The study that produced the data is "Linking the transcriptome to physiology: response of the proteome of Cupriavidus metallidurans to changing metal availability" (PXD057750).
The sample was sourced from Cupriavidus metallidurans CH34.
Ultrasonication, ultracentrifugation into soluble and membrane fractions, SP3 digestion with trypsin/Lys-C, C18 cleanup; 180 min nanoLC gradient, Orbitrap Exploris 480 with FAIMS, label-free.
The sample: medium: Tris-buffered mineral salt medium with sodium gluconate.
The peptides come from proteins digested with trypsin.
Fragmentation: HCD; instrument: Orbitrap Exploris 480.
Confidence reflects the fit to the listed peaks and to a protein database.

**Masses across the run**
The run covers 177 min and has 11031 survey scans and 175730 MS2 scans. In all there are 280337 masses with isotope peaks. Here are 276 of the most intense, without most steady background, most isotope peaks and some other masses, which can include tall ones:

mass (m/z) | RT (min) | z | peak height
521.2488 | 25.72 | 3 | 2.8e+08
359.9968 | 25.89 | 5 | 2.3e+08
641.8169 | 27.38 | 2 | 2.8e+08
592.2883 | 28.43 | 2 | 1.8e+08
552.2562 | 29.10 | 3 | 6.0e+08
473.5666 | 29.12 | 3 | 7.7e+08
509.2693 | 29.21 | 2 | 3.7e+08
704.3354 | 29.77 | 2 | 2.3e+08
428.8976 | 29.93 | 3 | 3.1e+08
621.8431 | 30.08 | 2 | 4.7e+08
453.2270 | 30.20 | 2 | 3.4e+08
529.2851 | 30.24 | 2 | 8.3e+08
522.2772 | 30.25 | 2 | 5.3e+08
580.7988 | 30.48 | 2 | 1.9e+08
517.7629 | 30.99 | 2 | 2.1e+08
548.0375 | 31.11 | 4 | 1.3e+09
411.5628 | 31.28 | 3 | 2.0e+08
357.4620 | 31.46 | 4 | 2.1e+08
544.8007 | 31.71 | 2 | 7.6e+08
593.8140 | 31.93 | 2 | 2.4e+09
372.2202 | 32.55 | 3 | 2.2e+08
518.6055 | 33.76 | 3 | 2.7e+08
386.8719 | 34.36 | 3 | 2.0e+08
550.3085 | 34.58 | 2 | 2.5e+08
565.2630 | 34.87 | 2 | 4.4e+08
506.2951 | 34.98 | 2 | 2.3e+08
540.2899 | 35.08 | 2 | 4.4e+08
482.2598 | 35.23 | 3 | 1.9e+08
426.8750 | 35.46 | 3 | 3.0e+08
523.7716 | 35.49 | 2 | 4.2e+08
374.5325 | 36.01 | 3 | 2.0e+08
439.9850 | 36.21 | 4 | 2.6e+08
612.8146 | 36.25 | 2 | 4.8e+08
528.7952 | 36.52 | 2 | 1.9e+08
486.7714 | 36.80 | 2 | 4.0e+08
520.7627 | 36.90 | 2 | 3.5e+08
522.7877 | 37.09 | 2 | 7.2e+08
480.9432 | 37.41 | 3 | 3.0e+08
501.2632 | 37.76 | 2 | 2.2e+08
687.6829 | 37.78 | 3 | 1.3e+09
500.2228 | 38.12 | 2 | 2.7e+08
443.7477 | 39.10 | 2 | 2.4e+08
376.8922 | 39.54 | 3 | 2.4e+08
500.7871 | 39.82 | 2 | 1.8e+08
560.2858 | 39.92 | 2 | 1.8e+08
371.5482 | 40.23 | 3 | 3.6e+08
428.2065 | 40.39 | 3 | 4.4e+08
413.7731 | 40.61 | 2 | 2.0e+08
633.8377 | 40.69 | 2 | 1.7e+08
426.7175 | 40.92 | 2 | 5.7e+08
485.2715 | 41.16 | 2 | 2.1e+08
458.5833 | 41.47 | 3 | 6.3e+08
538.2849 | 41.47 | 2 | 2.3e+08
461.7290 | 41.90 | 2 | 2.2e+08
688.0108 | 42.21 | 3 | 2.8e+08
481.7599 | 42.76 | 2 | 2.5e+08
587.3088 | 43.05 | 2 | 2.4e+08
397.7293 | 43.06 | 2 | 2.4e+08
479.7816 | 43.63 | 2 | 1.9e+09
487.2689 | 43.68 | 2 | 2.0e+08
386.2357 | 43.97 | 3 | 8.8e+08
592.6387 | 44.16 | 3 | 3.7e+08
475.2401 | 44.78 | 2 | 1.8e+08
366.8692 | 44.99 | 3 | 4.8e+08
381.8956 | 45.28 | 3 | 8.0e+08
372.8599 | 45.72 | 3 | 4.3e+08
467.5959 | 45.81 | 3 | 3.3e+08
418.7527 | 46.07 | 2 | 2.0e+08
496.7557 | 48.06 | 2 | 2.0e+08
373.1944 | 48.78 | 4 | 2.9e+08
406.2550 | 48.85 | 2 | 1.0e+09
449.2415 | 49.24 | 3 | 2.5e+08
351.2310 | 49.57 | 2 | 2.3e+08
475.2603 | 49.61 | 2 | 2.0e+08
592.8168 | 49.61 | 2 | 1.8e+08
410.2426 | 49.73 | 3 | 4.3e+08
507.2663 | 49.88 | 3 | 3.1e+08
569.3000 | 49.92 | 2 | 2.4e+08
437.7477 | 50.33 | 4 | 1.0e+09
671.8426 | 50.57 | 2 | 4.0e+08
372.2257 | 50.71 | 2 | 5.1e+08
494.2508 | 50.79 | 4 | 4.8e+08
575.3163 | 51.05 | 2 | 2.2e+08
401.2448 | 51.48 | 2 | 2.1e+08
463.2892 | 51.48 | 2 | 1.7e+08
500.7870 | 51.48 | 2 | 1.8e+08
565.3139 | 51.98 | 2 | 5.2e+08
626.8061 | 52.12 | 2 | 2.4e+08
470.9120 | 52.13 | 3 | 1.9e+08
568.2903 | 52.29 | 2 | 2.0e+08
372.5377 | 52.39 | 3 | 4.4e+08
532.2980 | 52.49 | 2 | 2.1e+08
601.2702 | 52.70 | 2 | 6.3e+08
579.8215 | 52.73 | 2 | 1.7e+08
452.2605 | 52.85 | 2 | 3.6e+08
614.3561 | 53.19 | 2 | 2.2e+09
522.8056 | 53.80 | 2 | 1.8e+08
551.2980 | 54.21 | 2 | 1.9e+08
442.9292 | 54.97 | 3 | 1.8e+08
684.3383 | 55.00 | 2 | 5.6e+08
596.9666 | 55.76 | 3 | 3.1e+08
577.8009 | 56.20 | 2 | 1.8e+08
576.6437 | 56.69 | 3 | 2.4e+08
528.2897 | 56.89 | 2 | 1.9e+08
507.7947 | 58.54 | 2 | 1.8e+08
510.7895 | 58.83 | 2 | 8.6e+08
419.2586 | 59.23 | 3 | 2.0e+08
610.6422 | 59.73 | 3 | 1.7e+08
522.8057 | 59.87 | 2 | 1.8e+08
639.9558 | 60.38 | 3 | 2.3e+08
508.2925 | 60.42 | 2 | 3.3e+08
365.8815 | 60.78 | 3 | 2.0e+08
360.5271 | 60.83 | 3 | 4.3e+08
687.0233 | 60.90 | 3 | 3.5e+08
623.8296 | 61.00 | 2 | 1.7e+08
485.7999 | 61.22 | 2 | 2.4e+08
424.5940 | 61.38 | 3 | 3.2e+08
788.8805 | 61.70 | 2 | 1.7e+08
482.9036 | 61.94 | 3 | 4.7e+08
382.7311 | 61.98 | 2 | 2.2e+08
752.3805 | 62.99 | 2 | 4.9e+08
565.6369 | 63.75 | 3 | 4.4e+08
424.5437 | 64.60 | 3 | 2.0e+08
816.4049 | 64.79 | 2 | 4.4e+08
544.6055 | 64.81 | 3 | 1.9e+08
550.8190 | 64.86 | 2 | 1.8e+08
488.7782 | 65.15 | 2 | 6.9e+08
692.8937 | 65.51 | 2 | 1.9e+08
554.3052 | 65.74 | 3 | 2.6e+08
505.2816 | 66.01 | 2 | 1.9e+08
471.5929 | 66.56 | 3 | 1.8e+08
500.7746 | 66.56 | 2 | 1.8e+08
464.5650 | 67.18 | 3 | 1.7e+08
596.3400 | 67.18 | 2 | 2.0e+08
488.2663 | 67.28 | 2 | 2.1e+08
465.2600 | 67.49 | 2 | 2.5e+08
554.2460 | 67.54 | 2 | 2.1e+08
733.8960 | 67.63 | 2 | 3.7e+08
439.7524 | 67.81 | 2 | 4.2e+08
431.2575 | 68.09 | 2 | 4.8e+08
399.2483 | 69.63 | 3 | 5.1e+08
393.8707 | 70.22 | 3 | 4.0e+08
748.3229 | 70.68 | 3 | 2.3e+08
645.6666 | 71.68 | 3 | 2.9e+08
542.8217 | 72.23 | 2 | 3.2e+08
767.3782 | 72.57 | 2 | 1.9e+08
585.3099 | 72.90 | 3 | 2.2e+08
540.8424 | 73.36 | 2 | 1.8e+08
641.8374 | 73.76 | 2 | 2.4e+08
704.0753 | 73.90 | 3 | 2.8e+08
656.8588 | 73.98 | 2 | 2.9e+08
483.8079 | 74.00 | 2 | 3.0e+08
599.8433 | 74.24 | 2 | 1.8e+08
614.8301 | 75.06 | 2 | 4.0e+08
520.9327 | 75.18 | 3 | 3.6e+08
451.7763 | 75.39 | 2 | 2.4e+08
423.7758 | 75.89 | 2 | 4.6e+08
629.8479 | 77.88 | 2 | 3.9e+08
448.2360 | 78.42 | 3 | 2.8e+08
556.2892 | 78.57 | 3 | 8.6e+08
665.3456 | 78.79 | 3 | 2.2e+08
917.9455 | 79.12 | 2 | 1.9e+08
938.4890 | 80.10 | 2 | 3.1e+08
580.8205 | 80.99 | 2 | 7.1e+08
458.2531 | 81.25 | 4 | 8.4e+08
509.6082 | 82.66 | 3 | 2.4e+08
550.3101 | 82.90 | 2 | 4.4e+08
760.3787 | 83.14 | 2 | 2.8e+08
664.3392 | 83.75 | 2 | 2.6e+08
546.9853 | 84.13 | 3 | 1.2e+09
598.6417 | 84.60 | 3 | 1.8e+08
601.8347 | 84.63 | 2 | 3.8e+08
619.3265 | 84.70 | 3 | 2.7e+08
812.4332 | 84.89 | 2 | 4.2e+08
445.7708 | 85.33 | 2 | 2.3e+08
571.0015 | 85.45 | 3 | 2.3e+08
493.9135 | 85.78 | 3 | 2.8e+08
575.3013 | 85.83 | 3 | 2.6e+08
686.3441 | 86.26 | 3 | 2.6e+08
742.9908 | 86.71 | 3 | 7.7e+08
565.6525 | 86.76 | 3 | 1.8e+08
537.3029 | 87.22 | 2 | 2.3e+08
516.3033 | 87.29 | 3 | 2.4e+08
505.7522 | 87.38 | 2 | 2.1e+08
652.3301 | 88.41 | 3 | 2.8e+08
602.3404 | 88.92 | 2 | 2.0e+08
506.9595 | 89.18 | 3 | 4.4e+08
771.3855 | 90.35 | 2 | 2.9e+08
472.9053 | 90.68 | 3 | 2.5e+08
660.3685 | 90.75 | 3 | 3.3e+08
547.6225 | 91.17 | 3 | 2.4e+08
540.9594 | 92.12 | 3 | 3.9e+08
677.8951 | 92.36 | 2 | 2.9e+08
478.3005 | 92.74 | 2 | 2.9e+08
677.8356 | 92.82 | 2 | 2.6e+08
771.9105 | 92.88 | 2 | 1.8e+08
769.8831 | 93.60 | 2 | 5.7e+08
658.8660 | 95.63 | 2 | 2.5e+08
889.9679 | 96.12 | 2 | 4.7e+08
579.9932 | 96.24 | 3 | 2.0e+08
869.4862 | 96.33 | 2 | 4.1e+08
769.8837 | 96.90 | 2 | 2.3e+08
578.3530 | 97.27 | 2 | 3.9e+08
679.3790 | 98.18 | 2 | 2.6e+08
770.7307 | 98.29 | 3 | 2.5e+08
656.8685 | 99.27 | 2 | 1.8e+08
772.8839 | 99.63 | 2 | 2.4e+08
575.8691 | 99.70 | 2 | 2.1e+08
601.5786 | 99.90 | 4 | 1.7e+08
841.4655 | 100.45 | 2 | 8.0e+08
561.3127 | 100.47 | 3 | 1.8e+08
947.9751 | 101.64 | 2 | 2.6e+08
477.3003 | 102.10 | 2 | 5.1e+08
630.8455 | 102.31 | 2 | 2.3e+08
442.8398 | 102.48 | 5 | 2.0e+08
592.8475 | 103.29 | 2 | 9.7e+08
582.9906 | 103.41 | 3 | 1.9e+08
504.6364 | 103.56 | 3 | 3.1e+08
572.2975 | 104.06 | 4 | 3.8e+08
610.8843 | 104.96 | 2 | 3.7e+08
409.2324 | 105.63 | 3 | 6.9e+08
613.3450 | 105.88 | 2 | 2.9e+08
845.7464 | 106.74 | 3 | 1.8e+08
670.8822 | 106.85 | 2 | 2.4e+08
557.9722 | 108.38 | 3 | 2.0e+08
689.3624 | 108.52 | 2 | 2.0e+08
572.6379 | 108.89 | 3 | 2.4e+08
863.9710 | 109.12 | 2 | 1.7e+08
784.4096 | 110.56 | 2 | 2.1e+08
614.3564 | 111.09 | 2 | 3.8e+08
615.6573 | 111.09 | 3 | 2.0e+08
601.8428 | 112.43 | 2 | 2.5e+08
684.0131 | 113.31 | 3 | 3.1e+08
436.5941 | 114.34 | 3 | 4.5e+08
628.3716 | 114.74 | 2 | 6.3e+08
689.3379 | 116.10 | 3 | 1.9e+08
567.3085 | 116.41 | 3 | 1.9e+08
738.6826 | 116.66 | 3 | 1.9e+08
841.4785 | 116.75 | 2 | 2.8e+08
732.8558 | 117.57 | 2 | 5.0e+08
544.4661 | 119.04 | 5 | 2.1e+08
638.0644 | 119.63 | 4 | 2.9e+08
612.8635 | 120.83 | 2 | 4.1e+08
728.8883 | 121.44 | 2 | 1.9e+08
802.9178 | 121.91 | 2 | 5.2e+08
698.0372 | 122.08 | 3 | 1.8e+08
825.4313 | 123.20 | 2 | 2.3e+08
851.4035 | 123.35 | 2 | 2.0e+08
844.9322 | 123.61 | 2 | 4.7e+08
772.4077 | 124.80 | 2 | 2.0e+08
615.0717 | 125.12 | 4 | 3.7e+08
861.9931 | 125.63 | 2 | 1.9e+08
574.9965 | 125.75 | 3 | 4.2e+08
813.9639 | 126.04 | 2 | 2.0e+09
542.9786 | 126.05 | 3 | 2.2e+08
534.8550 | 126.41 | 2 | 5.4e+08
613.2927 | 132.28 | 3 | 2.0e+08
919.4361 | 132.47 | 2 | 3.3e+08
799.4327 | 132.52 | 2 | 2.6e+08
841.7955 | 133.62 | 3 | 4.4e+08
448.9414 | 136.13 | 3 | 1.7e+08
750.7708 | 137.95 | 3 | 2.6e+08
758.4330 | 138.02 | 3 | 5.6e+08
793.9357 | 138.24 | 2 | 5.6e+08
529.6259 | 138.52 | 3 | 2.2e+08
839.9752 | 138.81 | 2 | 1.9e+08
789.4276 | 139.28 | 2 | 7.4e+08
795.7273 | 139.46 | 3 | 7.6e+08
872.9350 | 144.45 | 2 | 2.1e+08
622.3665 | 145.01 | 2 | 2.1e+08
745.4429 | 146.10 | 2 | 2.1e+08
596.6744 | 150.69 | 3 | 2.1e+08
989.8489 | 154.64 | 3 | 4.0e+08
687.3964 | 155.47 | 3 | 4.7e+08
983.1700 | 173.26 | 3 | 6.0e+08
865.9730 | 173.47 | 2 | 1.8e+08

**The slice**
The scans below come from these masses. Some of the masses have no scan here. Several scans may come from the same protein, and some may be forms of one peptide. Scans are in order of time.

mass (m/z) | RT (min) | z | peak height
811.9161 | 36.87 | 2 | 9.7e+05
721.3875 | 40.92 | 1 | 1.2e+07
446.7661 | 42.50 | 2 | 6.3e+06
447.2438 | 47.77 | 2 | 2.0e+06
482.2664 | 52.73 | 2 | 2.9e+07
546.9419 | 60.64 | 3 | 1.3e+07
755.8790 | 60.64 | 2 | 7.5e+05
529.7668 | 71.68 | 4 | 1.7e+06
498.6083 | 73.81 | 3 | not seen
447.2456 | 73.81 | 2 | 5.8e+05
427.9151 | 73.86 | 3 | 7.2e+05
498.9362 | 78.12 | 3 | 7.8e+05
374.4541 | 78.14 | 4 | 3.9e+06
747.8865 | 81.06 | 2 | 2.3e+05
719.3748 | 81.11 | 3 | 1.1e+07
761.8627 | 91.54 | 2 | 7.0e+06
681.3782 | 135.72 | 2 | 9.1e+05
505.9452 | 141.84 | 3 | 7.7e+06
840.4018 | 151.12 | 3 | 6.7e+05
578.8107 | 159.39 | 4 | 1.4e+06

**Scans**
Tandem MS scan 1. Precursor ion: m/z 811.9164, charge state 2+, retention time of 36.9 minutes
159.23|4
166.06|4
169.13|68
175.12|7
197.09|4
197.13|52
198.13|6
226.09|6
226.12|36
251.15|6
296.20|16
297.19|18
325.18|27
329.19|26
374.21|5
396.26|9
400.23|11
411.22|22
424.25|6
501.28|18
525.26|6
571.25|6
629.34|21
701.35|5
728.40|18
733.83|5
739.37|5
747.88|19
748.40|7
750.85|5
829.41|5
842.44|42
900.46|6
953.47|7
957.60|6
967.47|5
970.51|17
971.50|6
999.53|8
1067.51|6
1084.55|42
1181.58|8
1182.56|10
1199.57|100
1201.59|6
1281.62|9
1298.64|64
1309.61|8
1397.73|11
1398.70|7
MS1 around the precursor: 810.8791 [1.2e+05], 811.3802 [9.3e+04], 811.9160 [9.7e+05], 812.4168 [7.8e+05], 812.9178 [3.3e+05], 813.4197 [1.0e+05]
Call: GAPVVDNQNVQTAGPR
Chance of being right: 0.99
Competing matches: none in contention
Peak assignments: [(169.13, "int. PV-CO"), (175.12, "y1"), (197.13, "int. PV"), (226.12, "b3"), (296.20, "int. PVV"), (297.19, "a4"), (325.18, "b4"), (329.19, "y3"), (396.26, "a5"), (400.23, "y4"), (411.22, "int. PVVD"), (424.25, "b5"), (501.28, "y5"), (629.34, "y6"), (728.40, "y7"), (739.37, "y14-NH3 2+"), (747.88, "y14 2+"), (842.44, "y8"), (953.47, "y9-NH3"), (970.51, "y9"), (1067.51, "y10-NH3"), (1084.55, "y10"), (1181.58, "y11-H2O"), (1182.56, "y11-NH3"), (1199.57, "y11"), (1281.62, "y12-NH3"), (1298.64, "y12"), (1397.73, "y13")]

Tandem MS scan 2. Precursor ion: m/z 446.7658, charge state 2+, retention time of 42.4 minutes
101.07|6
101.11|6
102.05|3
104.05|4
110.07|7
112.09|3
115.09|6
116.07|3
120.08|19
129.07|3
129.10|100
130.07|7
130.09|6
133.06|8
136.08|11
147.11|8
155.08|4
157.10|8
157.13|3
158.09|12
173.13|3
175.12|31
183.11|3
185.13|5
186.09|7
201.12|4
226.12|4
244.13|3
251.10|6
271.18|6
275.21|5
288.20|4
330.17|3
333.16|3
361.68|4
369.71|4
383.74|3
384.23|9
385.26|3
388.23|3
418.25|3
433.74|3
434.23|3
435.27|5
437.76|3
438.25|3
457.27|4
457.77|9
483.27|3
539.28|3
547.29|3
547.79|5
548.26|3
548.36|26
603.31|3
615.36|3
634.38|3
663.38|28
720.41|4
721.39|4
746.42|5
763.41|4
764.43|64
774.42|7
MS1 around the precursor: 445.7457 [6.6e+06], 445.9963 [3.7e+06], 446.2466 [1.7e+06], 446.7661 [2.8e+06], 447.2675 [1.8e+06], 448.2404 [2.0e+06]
Call: KTDLFLR
Chance of being right: 0.99
Competing matches: none in contention
Peak assignments: [(101.11, "a1"), (112.09, "immonium R-NH3"), (120.08, "immonium F"), (158.09, "y1-NH3"), (175.12, "y1"), (271.18, "y2-NH3"), (288.20, "y2"), (330.17, "int. TDL"), (418.25, "y3-NH3"), (435.27, "y3"), (437.76, "p-H2O 2+"), (438.25, "p-NH3 2+"), (548.36, "y4"), (663.38, "y5"), (746.42, "y6-H2O"), (764.43, "y6")]

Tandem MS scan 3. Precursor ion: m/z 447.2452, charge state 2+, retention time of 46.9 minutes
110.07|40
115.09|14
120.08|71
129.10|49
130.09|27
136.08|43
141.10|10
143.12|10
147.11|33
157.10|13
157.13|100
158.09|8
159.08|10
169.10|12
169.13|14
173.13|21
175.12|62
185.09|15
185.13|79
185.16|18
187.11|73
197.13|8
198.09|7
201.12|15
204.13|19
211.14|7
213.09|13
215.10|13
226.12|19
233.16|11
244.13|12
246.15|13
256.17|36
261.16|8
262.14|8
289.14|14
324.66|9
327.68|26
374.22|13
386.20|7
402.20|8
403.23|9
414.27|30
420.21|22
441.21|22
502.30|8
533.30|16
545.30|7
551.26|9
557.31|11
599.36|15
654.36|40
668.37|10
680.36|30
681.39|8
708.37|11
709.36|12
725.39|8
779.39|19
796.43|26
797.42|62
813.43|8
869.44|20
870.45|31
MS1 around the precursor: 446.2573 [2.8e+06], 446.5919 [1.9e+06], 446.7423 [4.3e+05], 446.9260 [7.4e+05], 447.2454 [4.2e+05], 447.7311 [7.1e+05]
Call: PDLNHAVK
Chance of being right: 0.70
Competing matches: none in contention
Peak assignments: [(110.07, "immonium H"), (129.10, "y1-H2O"), (130.09, "y1-NH3"), (147.11, "y1"), (185.09, "a2"), (213.09, "b2"), (289.14, "b5 2+"), (324.66, "b6 2+"), (796.43, "y7")]

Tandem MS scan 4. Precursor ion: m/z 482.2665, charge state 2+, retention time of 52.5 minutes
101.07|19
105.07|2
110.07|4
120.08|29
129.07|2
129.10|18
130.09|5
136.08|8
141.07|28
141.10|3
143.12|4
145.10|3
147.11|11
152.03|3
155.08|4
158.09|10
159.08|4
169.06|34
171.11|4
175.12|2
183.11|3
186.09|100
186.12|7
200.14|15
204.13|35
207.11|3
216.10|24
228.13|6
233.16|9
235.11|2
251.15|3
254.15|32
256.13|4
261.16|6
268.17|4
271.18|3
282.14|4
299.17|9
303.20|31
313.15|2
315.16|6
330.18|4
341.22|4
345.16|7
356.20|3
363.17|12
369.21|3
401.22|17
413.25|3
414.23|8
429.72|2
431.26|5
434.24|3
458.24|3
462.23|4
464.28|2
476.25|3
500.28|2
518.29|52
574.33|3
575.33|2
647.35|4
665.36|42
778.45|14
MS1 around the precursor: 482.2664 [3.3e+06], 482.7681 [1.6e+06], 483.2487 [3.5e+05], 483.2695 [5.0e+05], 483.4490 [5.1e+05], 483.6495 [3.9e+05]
Call: ANLFSQVGK
Chance of being right: 0.99
Competing matches: none in contention
Peak assignments: [(101.07, "immonium Q"), (120.08, "immonium F"), (129.10, "y1-H2O"), (130.09, "y1-NH3"), (147.11, "y1"), (158.09, "a2"), (169.06, "b2-NH3"), (186.09, "b2"), (186.12, "y2-H2O"), (200.14, "int. NL-CO"), (204.13, "y2"), (207.11, "int. FS-CO"), (216.10, "int. SQ"), (228.13, "int. NL"), (233.16, "int. LF-CO"), (235.11, "int. FS"), (261.16, "int. LF"), (271.18, "a3"), (282.14, "b3-NH3"), (299.17, "b3"), (303.20, "y3"), (315.16, "int. SQV"), (345.16, "int. FSQ-H2O"), (363.17, "int. FSQ"), (413.25, "y4-H2O"), (414.23, "y4-NH3"), (431.26, "y4"), (462.23, "int. NLFS"), (476.25, "int. LFSQ"), (500.28, "y5-H2O"), (518.29, "y5"), (647.35, "y6-H2O"), (665.36, "y6"), (778.45, "y7")]

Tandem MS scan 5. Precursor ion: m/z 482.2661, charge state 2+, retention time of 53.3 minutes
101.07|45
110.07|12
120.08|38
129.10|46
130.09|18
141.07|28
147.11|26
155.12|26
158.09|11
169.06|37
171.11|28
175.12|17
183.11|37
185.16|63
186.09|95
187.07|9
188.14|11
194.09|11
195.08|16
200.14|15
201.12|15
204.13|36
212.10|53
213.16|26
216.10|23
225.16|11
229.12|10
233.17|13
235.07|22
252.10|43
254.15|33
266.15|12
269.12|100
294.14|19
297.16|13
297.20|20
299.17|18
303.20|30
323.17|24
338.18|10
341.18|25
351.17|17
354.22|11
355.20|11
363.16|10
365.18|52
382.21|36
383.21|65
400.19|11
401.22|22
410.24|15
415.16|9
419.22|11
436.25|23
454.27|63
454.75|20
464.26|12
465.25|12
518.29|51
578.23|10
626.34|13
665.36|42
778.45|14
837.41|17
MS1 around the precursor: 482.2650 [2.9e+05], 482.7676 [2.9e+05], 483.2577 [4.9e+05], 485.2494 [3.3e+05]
The same precursor as scan 4. Recurring here: that scan's b2, b3, y1, y2, y3, y5, y6 and y7.
Call: ANLFSQVGK
Chance of being right: 0.99
Competing matches: none in contention
Peak assignments: [(101.07, "immonium Q"), (120.08, "immonium F"), (129.10, "y1-H2O"), (130.09, "y1-NH3"), (147.11, "y1"), (158.09, "a2"), (169.06, "b2-NH3"), (186.09, "b2"), (204.13, "y2"), (299.17, "b3"), (303.20, "y3"), (518.29, "y5"), (665.36, "y6"), (778.45, "y7")]

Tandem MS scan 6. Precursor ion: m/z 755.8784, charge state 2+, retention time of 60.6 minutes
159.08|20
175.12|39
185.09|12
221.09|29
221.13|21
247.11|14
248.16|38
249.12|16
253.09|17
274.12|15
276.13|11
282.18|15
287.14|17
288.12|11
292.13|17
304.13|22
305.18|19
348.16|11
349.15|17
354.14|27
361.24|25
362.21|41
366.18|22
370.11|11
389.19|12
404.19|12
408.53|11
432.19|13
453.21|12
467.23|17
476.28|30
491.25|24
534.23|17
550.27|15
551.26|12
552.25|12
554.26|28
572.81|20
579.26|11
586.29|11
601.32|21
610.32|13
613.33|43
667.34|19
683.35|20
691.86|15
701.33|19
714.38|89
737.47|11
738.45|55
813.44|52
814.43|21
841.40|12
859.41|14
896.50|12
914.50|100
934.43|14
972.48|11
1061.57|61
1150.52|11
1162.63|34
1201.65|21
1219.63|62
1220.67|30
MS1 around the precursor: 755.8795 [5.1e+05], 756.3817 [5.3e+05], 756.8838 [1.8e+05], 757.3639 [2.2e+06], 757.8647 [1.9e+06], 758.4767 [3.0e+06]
Call: GAYGTFTVTHDITK
Chance of being right: 0.99
Competing matches: none in contention
Peak assignments: [(159.08, "int. GT"), (221.09, "int. YG"), (221.13, "int. TF-CO"), (248.16, "y2"), (249.12, "int. TF"), (253.09, "int. HD"), (274.12, "b3-H2O"), (292.13, "b3"), (349.15, "b4"), (354.14, "int. THD"), (361.24, "y3"), (366.18, "int. HDI"), (432.19, "b5-H2O"), (453.21, "int. VTHD"), (467.23, "int. THDI"), (476.28, "y4"), (572.81, "y10-H2O 2+"), (579.26, "b6-H2O"), (601.32, "y11-H2O 2+"), (610.32, "y11 2+"), (613.33, "y5"), (683.35, "y12-NH3 2+"), (691.86, "y12 2+"), (714.38, "y6"), (813.44, "y7"), (914.50, "y8"), (1061.57, "y9"), (1150.52, "b11"), (1162.63, "y10"), (1219.63, "y11")]

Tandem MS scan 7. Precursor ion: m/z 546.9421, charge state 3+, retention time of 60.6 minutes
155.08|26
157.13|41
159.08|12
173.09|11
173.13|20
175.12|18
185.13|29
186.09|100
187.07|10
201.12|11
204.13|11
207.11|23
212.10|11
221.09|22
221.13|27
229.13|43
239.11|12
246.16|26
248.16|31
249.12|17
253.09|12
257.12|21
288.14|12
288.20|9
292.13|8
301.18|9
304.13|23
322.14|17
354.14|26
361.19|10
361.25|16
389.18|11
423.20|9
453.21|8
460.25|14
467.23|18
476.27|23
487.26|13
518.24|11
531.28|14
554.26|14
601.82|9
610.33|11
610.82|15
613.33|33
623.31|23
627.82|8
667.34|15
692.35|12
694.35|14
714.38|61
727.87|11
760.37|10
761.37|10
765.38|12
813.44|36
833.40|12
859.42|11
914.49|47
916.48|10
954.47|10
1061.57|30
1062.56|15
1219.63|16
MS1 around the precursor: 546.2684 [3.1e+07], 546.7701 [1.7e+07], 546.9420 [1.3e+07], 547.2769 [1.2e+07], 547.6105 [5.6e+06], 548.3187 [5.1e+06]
Compared with scan 6, this peptide measures about 128.06 Da heavier. The two peak together, so the shorter may have broken off the longer in the ion source. The peaks in common include scan 6's y2, y3, y4, y5, y6, y7, y8 and y11.
Call: GAGAYGTFTVTHDITK
Chance of being right: 0.99
Competing matches: none in contention
Peak assignments: [(186.09, "b3"), (229.13, "a4"), (239.11, "b4-H2O"), (248.16, "y2"), (257.12, "b4"), (292.13, "int. GAY"), (304.13, "int. YGT-H2O"), (322.14, "int. YGT"), (354.14, "int. THD"), (361.25, "y3"), (453.21, "int. VTHD"), (467.23, "int. THDI"), (476.27, "y4"), (531.28, "y9 2+"), (613.33, "y5"), (714.38, "y6"), (813.44, "y7"), (914.49, "y8"), (1219.63, "y11")]

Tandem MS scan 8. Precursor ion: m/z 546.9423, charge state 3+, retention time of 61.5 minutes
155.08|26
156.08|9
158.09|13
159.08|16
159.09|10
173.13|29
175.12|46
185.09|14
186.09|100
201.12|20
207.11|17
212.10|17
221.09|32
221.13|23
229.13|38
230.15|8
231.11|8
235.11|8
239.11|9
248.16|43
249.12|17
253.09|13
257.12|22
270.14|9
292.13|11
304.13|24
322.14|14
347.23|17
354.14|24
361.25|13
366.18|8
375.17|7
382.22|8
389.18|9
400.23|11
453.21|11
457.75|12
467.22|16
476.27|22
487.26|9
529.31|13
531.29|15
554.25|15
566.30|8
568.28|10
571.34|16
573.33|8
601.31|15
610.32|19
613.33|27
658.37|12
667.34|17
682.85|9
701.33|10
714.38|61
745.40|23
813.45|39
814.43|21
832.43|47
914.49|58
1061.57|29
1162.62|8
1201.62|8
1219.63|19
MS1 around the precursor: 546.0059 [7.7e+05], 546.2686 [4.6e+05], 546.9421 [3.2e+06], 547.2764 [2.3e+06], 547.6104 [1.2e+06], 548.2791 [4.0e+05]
Same precursor as scan 7. Recurring here: that scan's y3, y4, y5, y6, y7, y8, y9 2+ and y11.
Call: GAGAYGTFTVTHDITK
Chance of being right: 0.99
Competing matches: none in contention
Peak assignments: [(158.09, "a3"), (159.08, "int. GT"), (173.13, "int. TV-CO"), (186.09, "b3"), (201.12, "int. TV"), (207.11, "int. AY-CO"), (221.09, "int. YG"), (221.13, "int. TF-CO"), (229.13, "a4"), (230.15, "y2-H2O"), (231.11, "int. TF-H2O"), (235.11, "int. AY"), (239.11, "b4-H2O"), (248.16, "y2"), (249.12, "int. TF"), (253.09, "int. HD"), (257.12, "b4"), (292.13, "int. GAY"), (304.13, "int. YGT-H2O"), (322.14, "int. YGT"), (354.14, "int. THD"), (361.25, "y3"), (366.18, "int. HDI"), (453.21, "int. VTHD"), (457.75, "y8 2+"), (467.22, "int. THDI"), (476.27, "y4"), (531.29, "y9 2+"), (601.31, "y11-H2O 2+"), (610.32, "y11 2+"), (613.33, "y5"), (682.85, "y12-H2O 2+"), (714.38, "y6"), (813.45, "y7"), (914.49, "y8"), (1061.57, "y9"), (1162.62, "y10"), (1201.62, "y11-H2O"), (1219.63, "y11")]

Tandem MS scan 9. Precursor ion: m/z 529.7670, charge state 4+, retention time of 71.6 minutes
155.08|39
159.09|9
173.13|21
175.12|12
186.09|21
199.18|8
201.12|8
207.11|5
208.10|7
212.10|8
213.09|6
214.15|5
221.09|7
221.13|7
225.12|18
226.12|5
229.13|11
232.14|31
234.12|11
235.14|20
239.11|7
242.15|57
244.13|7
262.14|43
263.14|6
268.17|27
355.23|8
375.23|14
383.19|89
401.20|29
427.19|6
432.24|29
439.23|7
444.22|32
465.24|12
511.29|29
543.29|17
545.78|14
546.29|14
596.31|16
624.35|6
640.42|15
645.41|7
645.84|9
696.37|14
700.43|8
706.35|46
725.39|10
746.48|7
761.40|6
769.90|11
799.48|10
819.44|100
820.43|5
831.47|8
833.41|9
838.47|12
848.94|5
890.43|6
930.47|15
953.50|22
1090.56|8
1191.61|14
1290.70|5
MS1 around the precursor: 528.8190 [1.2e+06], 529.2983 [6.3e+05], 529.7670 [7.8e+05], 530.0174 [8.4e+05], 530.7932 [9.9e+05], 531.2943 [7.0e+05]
Relative to scan 8, the neutral mass is about 477.23 Da heavier. The peaks in common include that scan's b3. Shifted by that mass: scan 8's y2 to 725.39 (y5 here), y3 to 838.47 (y6 here), y4 to 953.50 (y7 here), y5 to 1090.56 (y8 here), y6 to 1191.61 (y9 here).
Call: GAGAYGTFTVTHDITK(+57.02)YTR
Chance of being right: 0.90
Competing matches: none in contention
Peak assignments: [(175.12, "y1"), (186.09, "b3"), (239.11, "b4-H2O"), (439.23, "y3"), (545.78, "y8 2+"), (546.29, "y8 2+ iso1"), (596.31, "y9 2+"), (624.35, "y4"), (645.84, "y10 2+"), (696.37, "y11 2+"), (725.39, "y5"), (761.40, "y12-NH3 2+"), (769.90, "y12 2+"), (820.43, "y13 2+"), (838.47, "y6"), (848.94, "y14 2+"), (930.47, "y15 2+"), (953.50, "y7"), (1090.56, "y8"), (1191.61, "y9"), (1290.70, "y10")]

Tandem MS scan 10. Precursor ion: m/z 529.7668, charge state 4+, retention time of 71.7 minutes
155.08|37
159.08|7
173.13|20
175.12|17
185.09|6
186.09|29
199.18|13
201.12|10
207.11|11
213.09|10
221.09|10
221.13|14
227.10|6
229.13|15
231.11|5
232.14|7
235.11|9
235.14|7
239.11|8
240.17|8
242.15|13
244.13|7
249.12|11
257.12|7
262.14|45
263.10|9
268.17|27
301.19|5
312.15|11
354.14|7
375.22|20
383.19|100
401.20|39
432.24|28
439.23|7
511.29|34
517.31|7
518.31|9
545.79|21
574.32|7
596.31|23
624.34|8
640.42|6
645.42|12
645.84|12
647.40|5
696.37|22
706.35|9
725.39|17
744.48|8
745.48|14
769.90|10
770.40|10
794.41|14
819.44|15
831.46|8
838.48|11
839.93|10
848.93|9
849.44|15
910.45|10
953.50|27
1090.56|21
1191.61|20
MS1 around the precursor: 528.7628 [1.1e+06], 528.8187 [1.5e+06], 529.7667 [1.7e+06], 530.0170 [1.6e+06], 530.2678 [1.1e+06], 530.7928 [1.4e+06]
The same precursor as scan 9 and at about the same time. Shared peaks include that scan's y8, y8 2+, y9, y9 2+, y10 2+, y11 2+, y12 2+ and y14 2+.
Call: GAGAYGTFTVTHDITK(+57.02)YTR
Chance of being right: 0.90
Competing matches: none in contention
Peak assignments: [(175.12, "y1"), (186.09, "b3"), (229.13, "a4"), (239.11, "b4-H2O"), (257.12, "b4"), (354.14, "int. THD"), (439.23, "y3"), (545.79, "y8 2+"), (596.31, "y9 2+"), (624.34, "y4"), (645.84, "y10 2+"), (696.37, "y11 2+"), (725.39, "y5"), (769.90, "y12 2+"), (770.40, "y12 2+ iso1"), (838.48, "y6"), (839.93, "y14-H2O 2+"), (848.93, "y14 2+"), (849.44, "y14 2+ iso1"), (953.50, "y7"), (1090.56, "y8"), (1191.61, "y9")]

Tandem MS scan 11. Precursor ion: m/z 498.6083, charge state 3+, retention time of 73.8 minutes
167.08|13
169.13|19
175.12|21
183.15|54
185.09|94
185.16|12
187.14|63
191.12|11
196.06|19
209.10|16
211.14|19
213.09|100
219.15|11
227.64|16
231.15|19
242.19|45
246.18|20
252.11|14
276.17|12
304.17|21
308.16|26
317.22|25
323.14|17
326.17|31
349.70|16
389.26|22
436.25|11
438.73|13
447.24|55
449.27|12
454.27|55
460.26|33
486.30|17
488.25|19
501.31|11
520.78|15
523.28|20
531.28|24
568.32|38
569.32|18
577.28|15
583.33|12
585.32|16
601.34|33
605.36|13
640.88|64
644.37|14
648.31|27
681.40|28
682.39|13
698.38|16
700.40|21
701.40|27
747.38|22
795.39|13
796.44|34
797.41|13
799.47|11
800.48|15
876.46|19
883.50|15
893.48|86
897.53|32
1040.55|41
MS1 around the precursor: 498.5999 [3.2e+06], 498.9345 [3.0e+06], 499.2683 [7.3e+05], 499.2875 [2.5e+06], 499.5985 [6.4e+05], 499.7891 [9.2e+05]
Call: DPLKFPDLNHAVK
Chance of being right: 0.99
Competing matches: none in contention
Peak assignments: [(183.15, "int. PL-CO"), (185.09, "a2"), (209.10, "int. HA"), (211.14, "int. PL"), (213.09, "b2"), (227.64, "y4 2+"), (242.19, "int. LK"), (246.18, "y2"), (252.11, "int. NH"), (276.17, "int. KF"), (308.16, "b3-H2O"), (317.22, "y3"), (323.14, "int. NHA"), (326.17, "b3"), (349.70, "b6 2+"), (389.26, "int. LKF"), (436.25, "b4-H2O"), (438.73, "y8-NH3 2+"), (447.24, "y8 2+"), (454.27, "b4"), (486.30, "int. PLKF"), (488.25, "int. KFPD"), (520.78, "b9 2+"), (568.32, "y5"), (577.28, "int. PDLNH"), (583.33, "b5-H2O"), (601.34, "b5"), (648.31, "int. PDLNHA"), (681.40, "y6"), (698.38, "b6"), (795.39, "b7-H2O"), (796.44, "y7"), (876.46, "y8-NH3"), (893.48, "y8"), (1040.55, "b9")]

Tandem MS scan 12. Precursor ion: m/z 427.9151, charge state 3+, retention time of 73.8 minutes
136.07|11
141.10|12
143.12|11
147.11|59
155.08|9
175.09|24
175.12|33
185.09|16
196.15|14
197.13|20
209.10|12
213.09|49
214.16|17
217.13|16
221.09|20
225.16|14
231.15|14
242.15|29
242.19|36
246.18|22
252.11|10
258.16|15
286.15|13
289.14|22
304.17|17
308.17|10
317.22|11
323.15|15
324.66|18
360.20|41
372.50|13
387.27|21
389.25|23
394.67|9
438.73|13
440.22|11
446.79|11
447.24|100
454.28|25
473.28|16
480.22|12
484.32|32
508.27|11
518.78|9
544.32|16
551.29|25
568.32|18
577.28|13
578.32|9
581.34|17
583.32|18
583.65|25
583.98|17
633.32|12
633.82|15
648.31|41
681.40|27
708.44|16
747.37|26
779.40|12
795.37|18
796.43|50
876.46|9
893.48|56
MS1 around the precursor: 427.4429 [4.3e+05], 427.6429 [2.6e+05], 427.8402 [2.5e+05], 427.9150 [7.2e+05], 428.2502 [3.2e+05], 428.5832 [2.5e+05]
Relative to scan 11, the neutral mass is about 212.08 Da lighter. Recurring here: scan 11's y2, y3, y5, y6, y7, y8 and y8 2+. Moved by the same mass: scan 11's b5 to 389.25 (b3 here).
Call: LKFPDLNHAVK
Chance of being right: 0.99
Competing matches: none in contention
Peak assignments: [(147.11, "y1"), (225.16, "b2-NH3"), (242.19, "b2"), (246.18, "y2"), (308.17, "int. HAV"), (317.22, "y3"), (323.15, "int. NHA"), (389.25, "b3"), (438.73, "y8-NH3 2+"), (440.22, "int. PDLN"), (447.24, "y8 2+"), (454.28, "y4"), (518.78, "b9 2+"), (551.29, "y5-NH3"), (568.32, "y5"), (583.32, "b5-H2O"), (648.31, "int. PDLNHA"), (681.40, "y6"), (779.40, "y7-NH3"), (796.43, "y7"), (876.46, "y8-NH3"), (893.48, "y8")]

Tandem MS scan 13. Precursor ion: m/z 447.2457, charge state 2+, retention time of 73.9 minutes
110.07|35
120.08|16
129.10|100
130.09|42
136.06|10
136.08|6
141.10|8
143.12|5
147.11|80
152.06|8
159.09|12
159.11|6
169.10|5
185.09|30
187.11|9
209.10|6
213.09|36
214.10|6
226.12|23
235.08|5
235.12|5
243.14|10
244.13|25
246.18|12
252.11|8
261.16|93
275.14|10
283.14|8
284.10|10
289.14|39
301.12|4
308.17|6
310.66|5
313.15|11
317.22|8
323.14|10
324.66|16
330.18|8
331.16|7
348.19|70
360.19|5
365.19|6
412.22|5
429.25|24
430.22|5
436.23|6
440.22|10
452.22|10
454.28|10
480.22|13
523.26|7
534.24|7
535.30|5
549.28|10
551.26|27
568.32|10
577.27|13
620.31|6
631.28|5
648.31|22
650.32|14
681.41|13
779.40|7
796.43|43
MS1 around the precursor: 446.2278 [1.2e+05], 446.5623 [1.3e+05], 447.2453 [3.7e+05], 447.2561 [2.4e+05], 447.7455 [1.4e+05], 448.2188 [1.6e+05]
Against scan 12, this peptide measures about 388.25 Da lighter. Shared peaks include scan 12's y1, y2, y3, y4, y5, y6 and y7. Moved by the same mass, divided by the ion's charge: scan 12's b9 2+ to 324.66 (b6 2+ here).
Call: PDLNHAVK
Chance of being right: 0.99
Competing matches: none in contention
Peak assignments: [(110.07, "immonium H"), (129.10, "y1-H2O"), (130.09, "y1-NH3"), (147.11, "y1"), (185.09, "a2"), (213.09, "b2"), (246.18, "y2"), (289.14, "b5 2+"), (317.22, "y3"), (323.14, "int. NHA"), (324.66, "b6 2+"), (365.19, "b7-H2O 2+"), (412.22, "a4"), (436.23, "int. LNHA"), (440.22, "b4"), (454.28, "y4"), (480.22, "int. DLNH"), (549.28, "a5"), (568.32, "y5"), (577.27, "b5"), (620.31, "a6"), (631.28, "b6-NH3"), (648.31, "b6"), (681.41, "y6"), (779.40, "y7-NH3"), (796.43, "y7")]

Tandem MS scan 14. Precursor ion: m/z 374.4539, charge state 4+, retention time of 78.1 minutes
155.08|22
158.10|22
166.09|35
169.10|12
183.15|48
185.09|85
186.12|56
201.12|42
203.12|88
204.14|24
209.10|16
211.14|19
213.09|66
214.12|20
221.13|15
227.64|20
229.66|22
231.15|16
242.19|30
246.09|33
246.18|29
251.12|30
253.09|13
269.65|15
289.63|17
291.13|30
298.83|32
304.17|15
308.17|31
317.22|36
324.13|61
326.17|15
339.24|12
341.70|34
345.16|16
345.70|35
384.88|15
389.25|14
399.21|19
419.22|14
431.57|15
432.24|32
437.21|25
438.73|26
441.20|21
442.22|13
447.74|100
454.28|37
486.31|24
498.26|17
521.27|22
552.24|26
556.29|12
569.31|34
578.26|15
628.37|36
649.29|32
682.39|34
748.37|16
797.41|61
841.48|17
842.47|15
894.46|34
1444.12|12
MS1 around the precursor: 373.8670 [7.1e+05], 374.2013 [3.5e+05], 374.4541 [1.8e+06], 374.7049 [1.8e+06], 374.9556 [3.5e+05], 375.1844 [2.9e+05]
Relative to scan 11, the neutral mass is about 0.98 Da heavier. Recurring here: scan 11's b2, b3, y2, y3 and y4 2+. Moved by the same mass, divided by the ion's charge: scan 11's b9 2+ to 521.27, y5 to 569.31, y6 to 682.39, y7 to 797.41, y8 to 894.46.
Call: DPLKFPDLN(+0.98)HAVK
Chance of being right: 0.99
Competing matches: none in contention
Peak assignments: [(185.09, "a2"), (213.09, "b2"), (227.64, "y4 2+"), (246.18, "y2"), (298.83, "y8 3+"), (317.22, "y3"), (324.13, "int. N(+0.98)HA"), (326.17, "b3"), (339.24, "int. PLK"), (341.70, "y6 2+"), (345.70, "y12 4+"), (389.25, "int. LKF"), (399.21, "y7 2+"), (437.21, "int. LN(+0.98)HA"), (438.73, "y8-H2O 2+"), (441.20, "int. PDLN(+0.98)"), (447.74, "y8 2+"), (454.28, "y4"), (486.31, "int. PLKF"), (521.27, "b9 2+"), (569.31, "y5"), (578.26, "int. PDLN(+0.98)H"), (649.29, "int. PDLN(+0.98)HA"), (682.39, "y6"), (797.41, "y7"), (894.46, "y8")]

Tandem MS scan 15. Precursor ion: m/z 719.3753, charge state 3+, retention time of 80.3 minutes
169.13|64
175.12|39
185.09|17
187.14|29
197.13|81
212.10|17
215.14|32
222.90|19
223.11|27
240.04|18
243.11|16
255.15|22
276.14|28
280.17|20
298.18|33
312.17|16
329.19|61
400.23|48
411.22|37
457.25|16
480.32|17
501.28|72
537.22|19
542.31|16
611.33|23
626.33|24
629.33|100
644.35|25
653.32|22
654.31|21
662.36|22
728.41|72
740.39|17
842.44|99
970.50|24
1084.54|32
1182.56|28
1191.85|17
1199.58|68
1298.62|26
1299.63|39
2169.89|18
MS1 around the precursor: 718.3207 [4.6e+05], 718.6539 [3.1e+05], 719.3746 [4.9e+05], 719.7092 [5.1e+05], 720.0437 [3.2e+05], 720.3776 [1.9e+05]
Relative to scan 1, the neutral mass is about 533.29 Da heavier. The peaks in common include scan 1's y5, y6, y7, y8, y9, y10, y11 and y12.
Call: LTTAFGAPVVDNQNVQTAGPR
Chance of being right: 0.99
Competing matches: none in contention
Peak assignments: [(175.12, "y1"), (187.14, "a2"), (197.13, "b2-H2O"), (215.14, "b2"), (243.11, "int. NQ"), (255.15, "y2-NH3"), (276.14, "int. AFG"), (298.18, "b3-H2O"), (312.17, "y3-NH3"), (329.19, "y3"), (400.23, "y4"), (411.22, "int. PVVD"), (501.28, "y5"), (611.33, "y6-H2O"), (629.33, "y6"), (644.35, "b7-H2O"), (662.36, "b7"), (728.41, "y7"), (842.44, "y8"), (970.50, "y9"), (1084.54, "y10"), (1182.56, "y11-NH3"), (1199.58, "y11"), (1298.62, "y12"), (1299.63, "y12 iso1")]

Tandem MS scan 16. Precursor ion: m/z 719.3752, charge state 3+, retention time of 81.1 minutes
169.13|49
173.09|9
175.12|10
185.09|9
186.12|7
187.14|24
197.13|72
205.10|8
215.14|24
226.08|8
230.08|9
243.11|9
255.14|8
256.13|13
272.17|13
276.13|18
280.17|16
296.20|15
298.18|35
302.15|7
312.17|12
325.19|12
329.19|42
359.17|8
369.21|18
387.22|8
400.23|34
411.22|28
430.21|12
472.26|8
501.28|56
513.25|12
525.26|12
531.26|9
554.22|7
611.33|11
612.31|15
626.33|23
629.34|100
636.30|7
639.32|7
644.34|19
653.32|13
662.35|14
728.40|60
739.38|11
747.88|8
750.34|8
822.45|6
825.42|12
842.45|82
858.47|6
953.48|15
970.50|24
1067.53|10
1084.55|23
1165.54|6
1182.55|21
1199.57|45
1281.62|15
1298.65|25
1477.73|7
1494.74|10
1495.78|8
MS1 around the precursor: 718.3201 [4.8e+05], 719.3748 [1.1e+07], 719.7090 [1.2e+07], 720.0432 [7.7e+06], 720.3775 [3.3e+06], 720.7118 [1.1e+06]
The same precursor as scan 15. Recurring here: scan 15's y5, y6, y7, y8, y9, y10, y11 and y12.
Call: LTTAFGAPVVDNQNVQTAGPR
Chance of being right: 0.99
Competing matches: none in contention
Peak assignments: [(173.09, "int. TA"), (175.12, "y1"), (187.14, "a2"), (197.13, "b2-H2O"), (205.10, "int. FG"), (215.14, "b2"), (230.08, "int. DN"), (243.11, "int. NQ"), (255.14, "y2-NH3"), (272.17, "y2"), (276.13, "int. AFG"), (296.20, "int. PVV"), (298.18, "b3-H2O"), (312.17, "y3-NH3"), (325.19, "int. GAPV"), (329.19, "y3"), (369.21, "b4-H2O"), (387.22, "b4"), (400.23, "y4"), (411.22, "int. PVVD"), (501.28, "y5"), (611.33, "y6-H2O"), (612.31, "y6-NH3"), (629.34, "y6"), (644.34, "b7-H2O"), (653.32, "int. PVVDNQ"), (662.35, "b7"), (728.40, "y7"), (739.38, "y14-NH3 2+"), (747.88, "y14 2+"), (825.42, "y8-NH3"), (842.45, "y8"), (858.47, "b9"), (953.48, "y9-NH3"), (970.50, "y9"), (1067.53, "y10-NH3"), (1084.55, "y10"), (1182.55, "y11-NH3"), (1199.57, "y11"), (1281.62, "y12-NH3"), (1298.65, "y12"), (1477.73, "y14-NH3")]

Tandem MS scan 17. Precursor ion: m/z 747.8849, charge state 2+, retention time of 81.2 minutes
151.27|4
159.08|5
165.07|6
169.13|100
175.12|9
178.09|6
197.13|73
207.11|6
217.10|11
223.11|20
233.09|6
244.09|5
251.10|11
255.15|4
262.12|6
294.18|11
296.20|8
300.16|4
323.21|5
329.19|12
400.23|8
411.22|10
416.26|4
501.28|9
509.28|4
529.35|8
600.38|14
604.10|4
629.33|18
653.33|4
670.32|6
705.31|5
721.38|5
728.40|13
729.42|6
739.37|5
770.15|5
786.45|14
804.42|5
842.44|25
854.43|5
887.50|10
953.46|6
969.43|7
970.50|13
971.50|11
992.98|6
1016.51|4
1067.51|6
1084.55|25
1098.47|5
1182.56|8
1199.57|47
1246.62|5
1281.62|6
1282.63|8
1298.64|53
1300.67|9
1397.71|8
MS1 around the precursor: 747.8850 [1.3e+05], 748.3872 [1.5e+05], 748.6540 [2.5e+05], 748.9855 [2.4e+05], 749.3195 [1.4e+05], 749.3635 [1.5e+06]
Compared with scan 1, this peptide measures about 128.06 Da lighter. Recurring here: that scan's y6, y7, y8, y9, y10, y11, y12 and y13. Moved by the same mass: that scan's b4 to 197.13 (b2 here), b5 to 296.20 (b3 here).
Call: PVVDNQNVQTAGPR
Chance of being right: 0.99
Competing matches: none in contention
Peak assignments: [(169.13, "a2"), (175.12, "y1"), (197.13, "b2"), (255.15, "y2-NH3"), (296.20, "b3"), (329.19, "y3"), (400.23, "y4"), (411.22, "b4"), (501.28, "y5"), (629.33, "y6"), (653.33, "b6"), (728.40, "y7"), (739.37, "p-NH3 2+"), (842.44, "y8"), (953.46, "y9-NH3"), (970.50, "y9"), (1067.51, "y10-NH3"), (1084.55, "y10"), (1182.56, "y11-NH3"), (1199.57, "y11"), (1281.62, "y12-NH3"), (1282.63, "y12-NH3 iso1"), (1298.64, "y12"), (1397.71, "y13")]

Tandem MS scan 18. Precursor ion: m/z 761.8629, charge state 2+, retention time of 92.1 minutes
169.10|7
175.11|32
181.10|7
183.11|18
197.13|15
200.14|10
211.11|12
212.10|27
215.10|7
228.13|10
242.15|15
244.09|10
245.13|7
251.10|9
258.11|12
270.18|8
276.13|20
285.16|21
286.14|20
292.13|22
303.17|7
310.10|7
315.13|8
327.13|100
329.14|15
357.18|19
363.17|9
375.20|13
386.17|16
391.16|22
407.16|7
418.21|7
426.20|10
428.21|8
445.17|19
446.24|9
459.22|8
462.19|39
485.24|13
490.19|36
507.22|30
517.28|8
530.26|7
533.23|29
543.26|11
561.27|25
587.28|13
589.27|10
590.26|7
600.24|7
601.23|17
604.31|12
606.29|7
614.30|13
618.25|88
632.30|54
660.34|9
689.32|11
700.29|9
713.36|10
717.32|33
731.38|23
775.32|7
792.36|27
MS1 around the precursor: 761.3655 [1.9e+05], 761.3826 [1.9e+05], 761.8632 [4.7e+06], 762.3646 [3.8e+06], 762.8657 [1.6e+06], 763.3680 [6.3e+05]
Call: FSSVAGERGAADAER
Chance of being right: 0.30
Competing matches: none in contention
Peak assignments: [(375.20, "y3"), (543.26, "y5-H2O"), (561.27, "y5"), (614.30, "y6-H2O"), (632.30, "y6"), (689.32, "y7")]

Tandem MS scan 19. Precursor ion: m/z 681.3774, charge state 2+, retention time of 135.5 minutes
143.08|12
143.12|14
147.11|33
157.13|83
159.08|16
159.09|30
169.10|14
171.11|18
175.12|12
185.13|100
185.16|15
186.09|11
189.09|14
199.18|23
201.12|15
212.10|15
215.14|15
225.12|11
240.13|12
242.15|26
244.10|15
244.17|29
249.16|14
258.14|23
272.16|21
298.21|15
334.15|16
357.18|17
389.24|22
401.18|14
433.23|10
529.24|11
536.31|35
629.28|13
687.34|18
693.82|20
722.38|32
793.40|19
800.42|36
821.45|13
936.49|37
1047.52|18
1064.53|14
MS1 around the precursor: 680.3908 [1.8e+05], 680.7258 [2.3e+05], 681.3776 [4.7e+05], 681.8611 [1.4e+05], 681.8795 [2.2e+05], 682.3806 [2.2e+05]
Call: ALLQDVWFLEK
Chance of being right: 0.99
Competing matches: none in contention
Peak assignments: [(147.11, "y1"), (157.13, "a2"), (159.09, "immonium W"), (185.13, "b2"), (242.15, "int. LQ"), (258.14, "y2-H2O"), (298.21, "b3"), (357.18, "int. LQD"), (389.24, "y3"), (401.18, "int. DVW"), (529.24, "int. QDVW"), (536.31, "y4"), (722.38, "y5"), (821.45, "y6"), (936.49, "y7"), (1064.53, "y8")]

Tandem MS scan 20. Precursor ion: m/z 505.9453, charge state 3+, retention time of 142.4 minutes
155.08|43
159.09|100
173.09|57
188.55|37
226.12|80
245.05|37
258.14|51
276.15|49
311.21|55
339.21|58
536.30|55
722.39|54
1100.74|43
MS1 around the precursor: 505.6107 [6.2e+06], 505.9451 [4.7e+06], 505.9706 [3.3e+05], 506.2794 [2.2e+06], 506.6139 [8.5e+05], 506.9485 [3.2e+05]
Compared with scan 19, this peptide measures about 154.07 Da heavier. The peaks in common include scan 19's y4 and y5. Moved by the same mass: that scan's b2 to 339.21 (b4 here).
Call: GPALLQDVWFLEK
Chance of being right: 0.99
Competing matches: none in contention
Peak assignments: [(155.08, "b2"), (159.09, "immonium W"), (226.12, "b3"), (258.14, "y2-H2O"), (276.15, "y2"), (339.21, "b4"), (536.30, "y4"), (722.39, "y5")]

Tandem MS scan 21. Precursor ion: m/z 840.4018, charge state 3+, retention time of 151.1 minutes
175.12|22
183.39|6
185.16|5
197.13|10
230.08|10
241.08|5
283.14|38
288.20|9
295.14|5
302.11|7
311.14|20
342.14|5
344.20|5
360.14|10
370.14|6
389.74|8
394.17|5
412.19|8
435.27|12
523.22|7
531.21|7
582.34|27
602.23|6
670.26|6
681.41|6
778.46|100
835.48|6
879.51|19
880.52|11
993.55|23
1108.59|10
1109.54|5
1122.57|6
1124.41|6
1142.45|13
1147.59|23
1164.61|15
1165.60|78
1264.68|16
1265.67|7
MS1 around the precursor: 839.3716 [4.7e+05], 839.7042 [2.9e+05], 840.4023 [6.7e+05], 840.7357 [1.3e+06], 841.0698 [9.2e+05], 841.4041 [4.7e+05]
Call: FYTEEGNWDLVGN(+0.98)NTPVFFLR
Chance of being right: 0.95
Competing matches: none in contention
Peak assignments: [(175.12, "y1"), (197.13, "int. PV"), (230.08, "int. N(+0.98)N"), (283.14, "a2"), (288.20, "y2"), (295.14, "int. FF"), (302.11, "int. WD"), (311.14, "b2"), (344.20, "int. PVF"), (360.14, "int. TEE"), (389.74, "y6 2+"), (412.19, "b3"), (435.27, "y3"), (523.22, "b4-H2O"), (582.34, "y4"), (670.26, "b5"), (681.41, "y5"), (778.46, "y6"), (879.51, "y7"), (993.55, "y8"), (1108.59, "y9"), (1124.41, "b9-H2O"), (1142.45, "b9"), (1147.59, "y10-H2O"), (1165.60, "y10"), (1264.68, "y11")]

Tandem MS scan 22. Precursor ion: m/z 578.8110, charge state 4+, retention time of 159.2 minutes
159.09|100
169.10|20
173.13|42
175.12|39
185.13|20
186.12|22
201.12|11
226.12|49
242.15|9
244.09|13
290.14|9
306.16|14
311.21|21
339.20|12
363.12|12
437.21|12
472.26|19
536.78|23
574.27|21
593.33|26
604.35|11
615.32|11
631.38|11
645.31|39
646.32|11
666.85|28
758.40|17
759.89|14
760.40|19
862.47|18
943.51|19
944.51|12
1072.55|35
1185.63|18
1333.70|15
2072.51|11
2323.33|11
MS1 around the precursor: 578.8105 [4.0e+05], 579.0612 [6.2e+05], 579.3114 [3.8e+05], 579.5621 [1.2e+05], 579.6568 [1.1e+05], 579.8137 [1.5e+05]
Compared with scan 20, the neutral mass is about 796.40 Da heavier. The peaks in common include scan 20's b3 and b4. Shifted by that mass: that scan's y2 to 1072.55 (y8 here).
Call: GPALLQDVWFLEK(+57.02)LAHFDR
Chance of being right: 0.90
Competing matches: none in contention
Peak assignments: [(159.09, "immonium W"), (169.10, "int. PA"), (175.12, "y1"), (185.13, "int. AL"), (226.12, "b3"), (242.15, "int. LQ"), (244.09, "int. QD"), (290.14, "y2"), (311.21, "a4"), (339.20, "b4"), (437.21, "y3"), (472.26, "y7 2+"), (536.78, "y8 2+"), (574.27, "y4"), (593.33, "y9 2+"), (645.31, "y5"), (666.85, "y10 2+"), (758.40, "y6"), (759.89, "y11 2+"), (760.40, "y11 2+ iso1"), (943.51, "y7"), (1072.55, "y8"), (1185.63, "y9")]

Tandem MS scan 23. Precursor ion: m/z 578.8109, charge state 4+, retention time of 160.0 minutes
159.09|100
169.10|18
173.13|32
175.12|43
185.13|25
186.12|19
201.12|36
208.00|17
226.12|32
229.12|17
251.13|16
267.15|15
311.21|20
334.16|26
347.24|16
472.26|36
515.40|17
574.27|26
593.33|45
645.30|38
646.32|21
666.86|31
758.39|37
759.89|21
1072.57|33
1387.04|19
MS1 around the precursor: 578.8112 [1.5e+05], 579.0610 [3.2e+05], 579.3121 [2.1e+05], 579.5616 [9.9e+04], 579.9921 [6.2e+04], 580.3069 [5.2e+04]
Same precursor as scan 22. Shared peaks include scan 22's y4, y5, y6, y7 2+, y8, y9 2+, y10 2+ and y11 2+.
Call: GPALLQDVWFLEK(+57.02)LAHFDR
Chance of being right: 0.75
Competing matches: none in contention
Peak assignments: [(159.09, "immonium W"), (169.10, "int. PA"), (175.12, "y1"), (185.13, "int. AL"), (226.12, "b3"), (334.16, "int. WF"), (472.26, "y7 2+"), (574.27, "y4"), (593.33, "y9 2+"), (645.30, "y5"), (666.86, "y10 2+"), (758.39, "y6"), (759.89, "y11 2+"), (1072.57, "y8")]

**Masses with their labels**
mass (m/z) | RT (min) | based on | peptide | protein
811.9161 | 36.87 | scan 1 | GAPVVDNQNVQTAGPR | katA
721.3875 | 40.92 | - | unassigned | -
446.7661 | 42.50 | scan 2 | KTDLFLR | katA
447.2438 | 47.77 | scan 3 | PDLNHAVK (uncertain) | katA, if the peptide is right
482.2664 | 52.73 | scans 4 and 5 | ANLFSQVGK | katA
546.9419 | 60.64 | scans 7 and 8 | GAGAYGTFTVTHDITK | katA
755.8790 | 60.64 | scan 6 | GAYGTFTVTHDITK | katA
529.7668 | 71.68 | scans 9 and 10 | GAGAYGTFTVTHDITK(+57.02)YTR | katA
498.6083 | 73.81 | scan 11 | DPLKFPDLNHAVK | katA
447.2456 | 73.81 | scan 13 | PDLNHAVK | katA
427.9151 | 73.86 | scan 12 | LKFPDLNHAVK | katA
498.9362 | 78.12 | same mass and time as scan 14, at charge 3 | DPLKFPDLN(+0.98)HAVK | katA
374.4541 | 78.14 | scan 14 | DPLKFPDLN(+0.98)HAVK | katA
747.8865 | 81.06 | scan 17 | PVVDNQNVQTAGPR | katA
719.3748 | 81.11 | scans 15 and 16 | LTTAFGAPVVDNQNVQTAGPR | katA
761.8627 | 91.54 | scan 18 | FSSVAGERGAADAER (only a guess) | katA, if the peptide is right
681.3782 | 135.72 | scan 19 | ALLQDVWFLEK | katA
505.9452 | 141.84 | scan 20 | GPALLQDVWFLEK | katA
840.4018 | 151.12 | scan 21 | FYTEEGNWDLVGN(+0.98)NTPVFFLR | katA
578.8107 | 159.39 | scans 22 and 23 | GPALLQDVWFLEK(+57.02)LAHFDR | katA

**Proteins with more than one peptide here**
- Scans 1, 2, 4, 5, 6, 7, 8, 9, 10, 11, 12, 13, 14, 15, 16, 17, 19, 20, 21 and 22: 15 peptides of catalase (katA, Q1LBL8). These scans cover residues 4-43, 55-89 and 113-146 of its 481 residues. Scans 3, 18 and 23 may belong here too.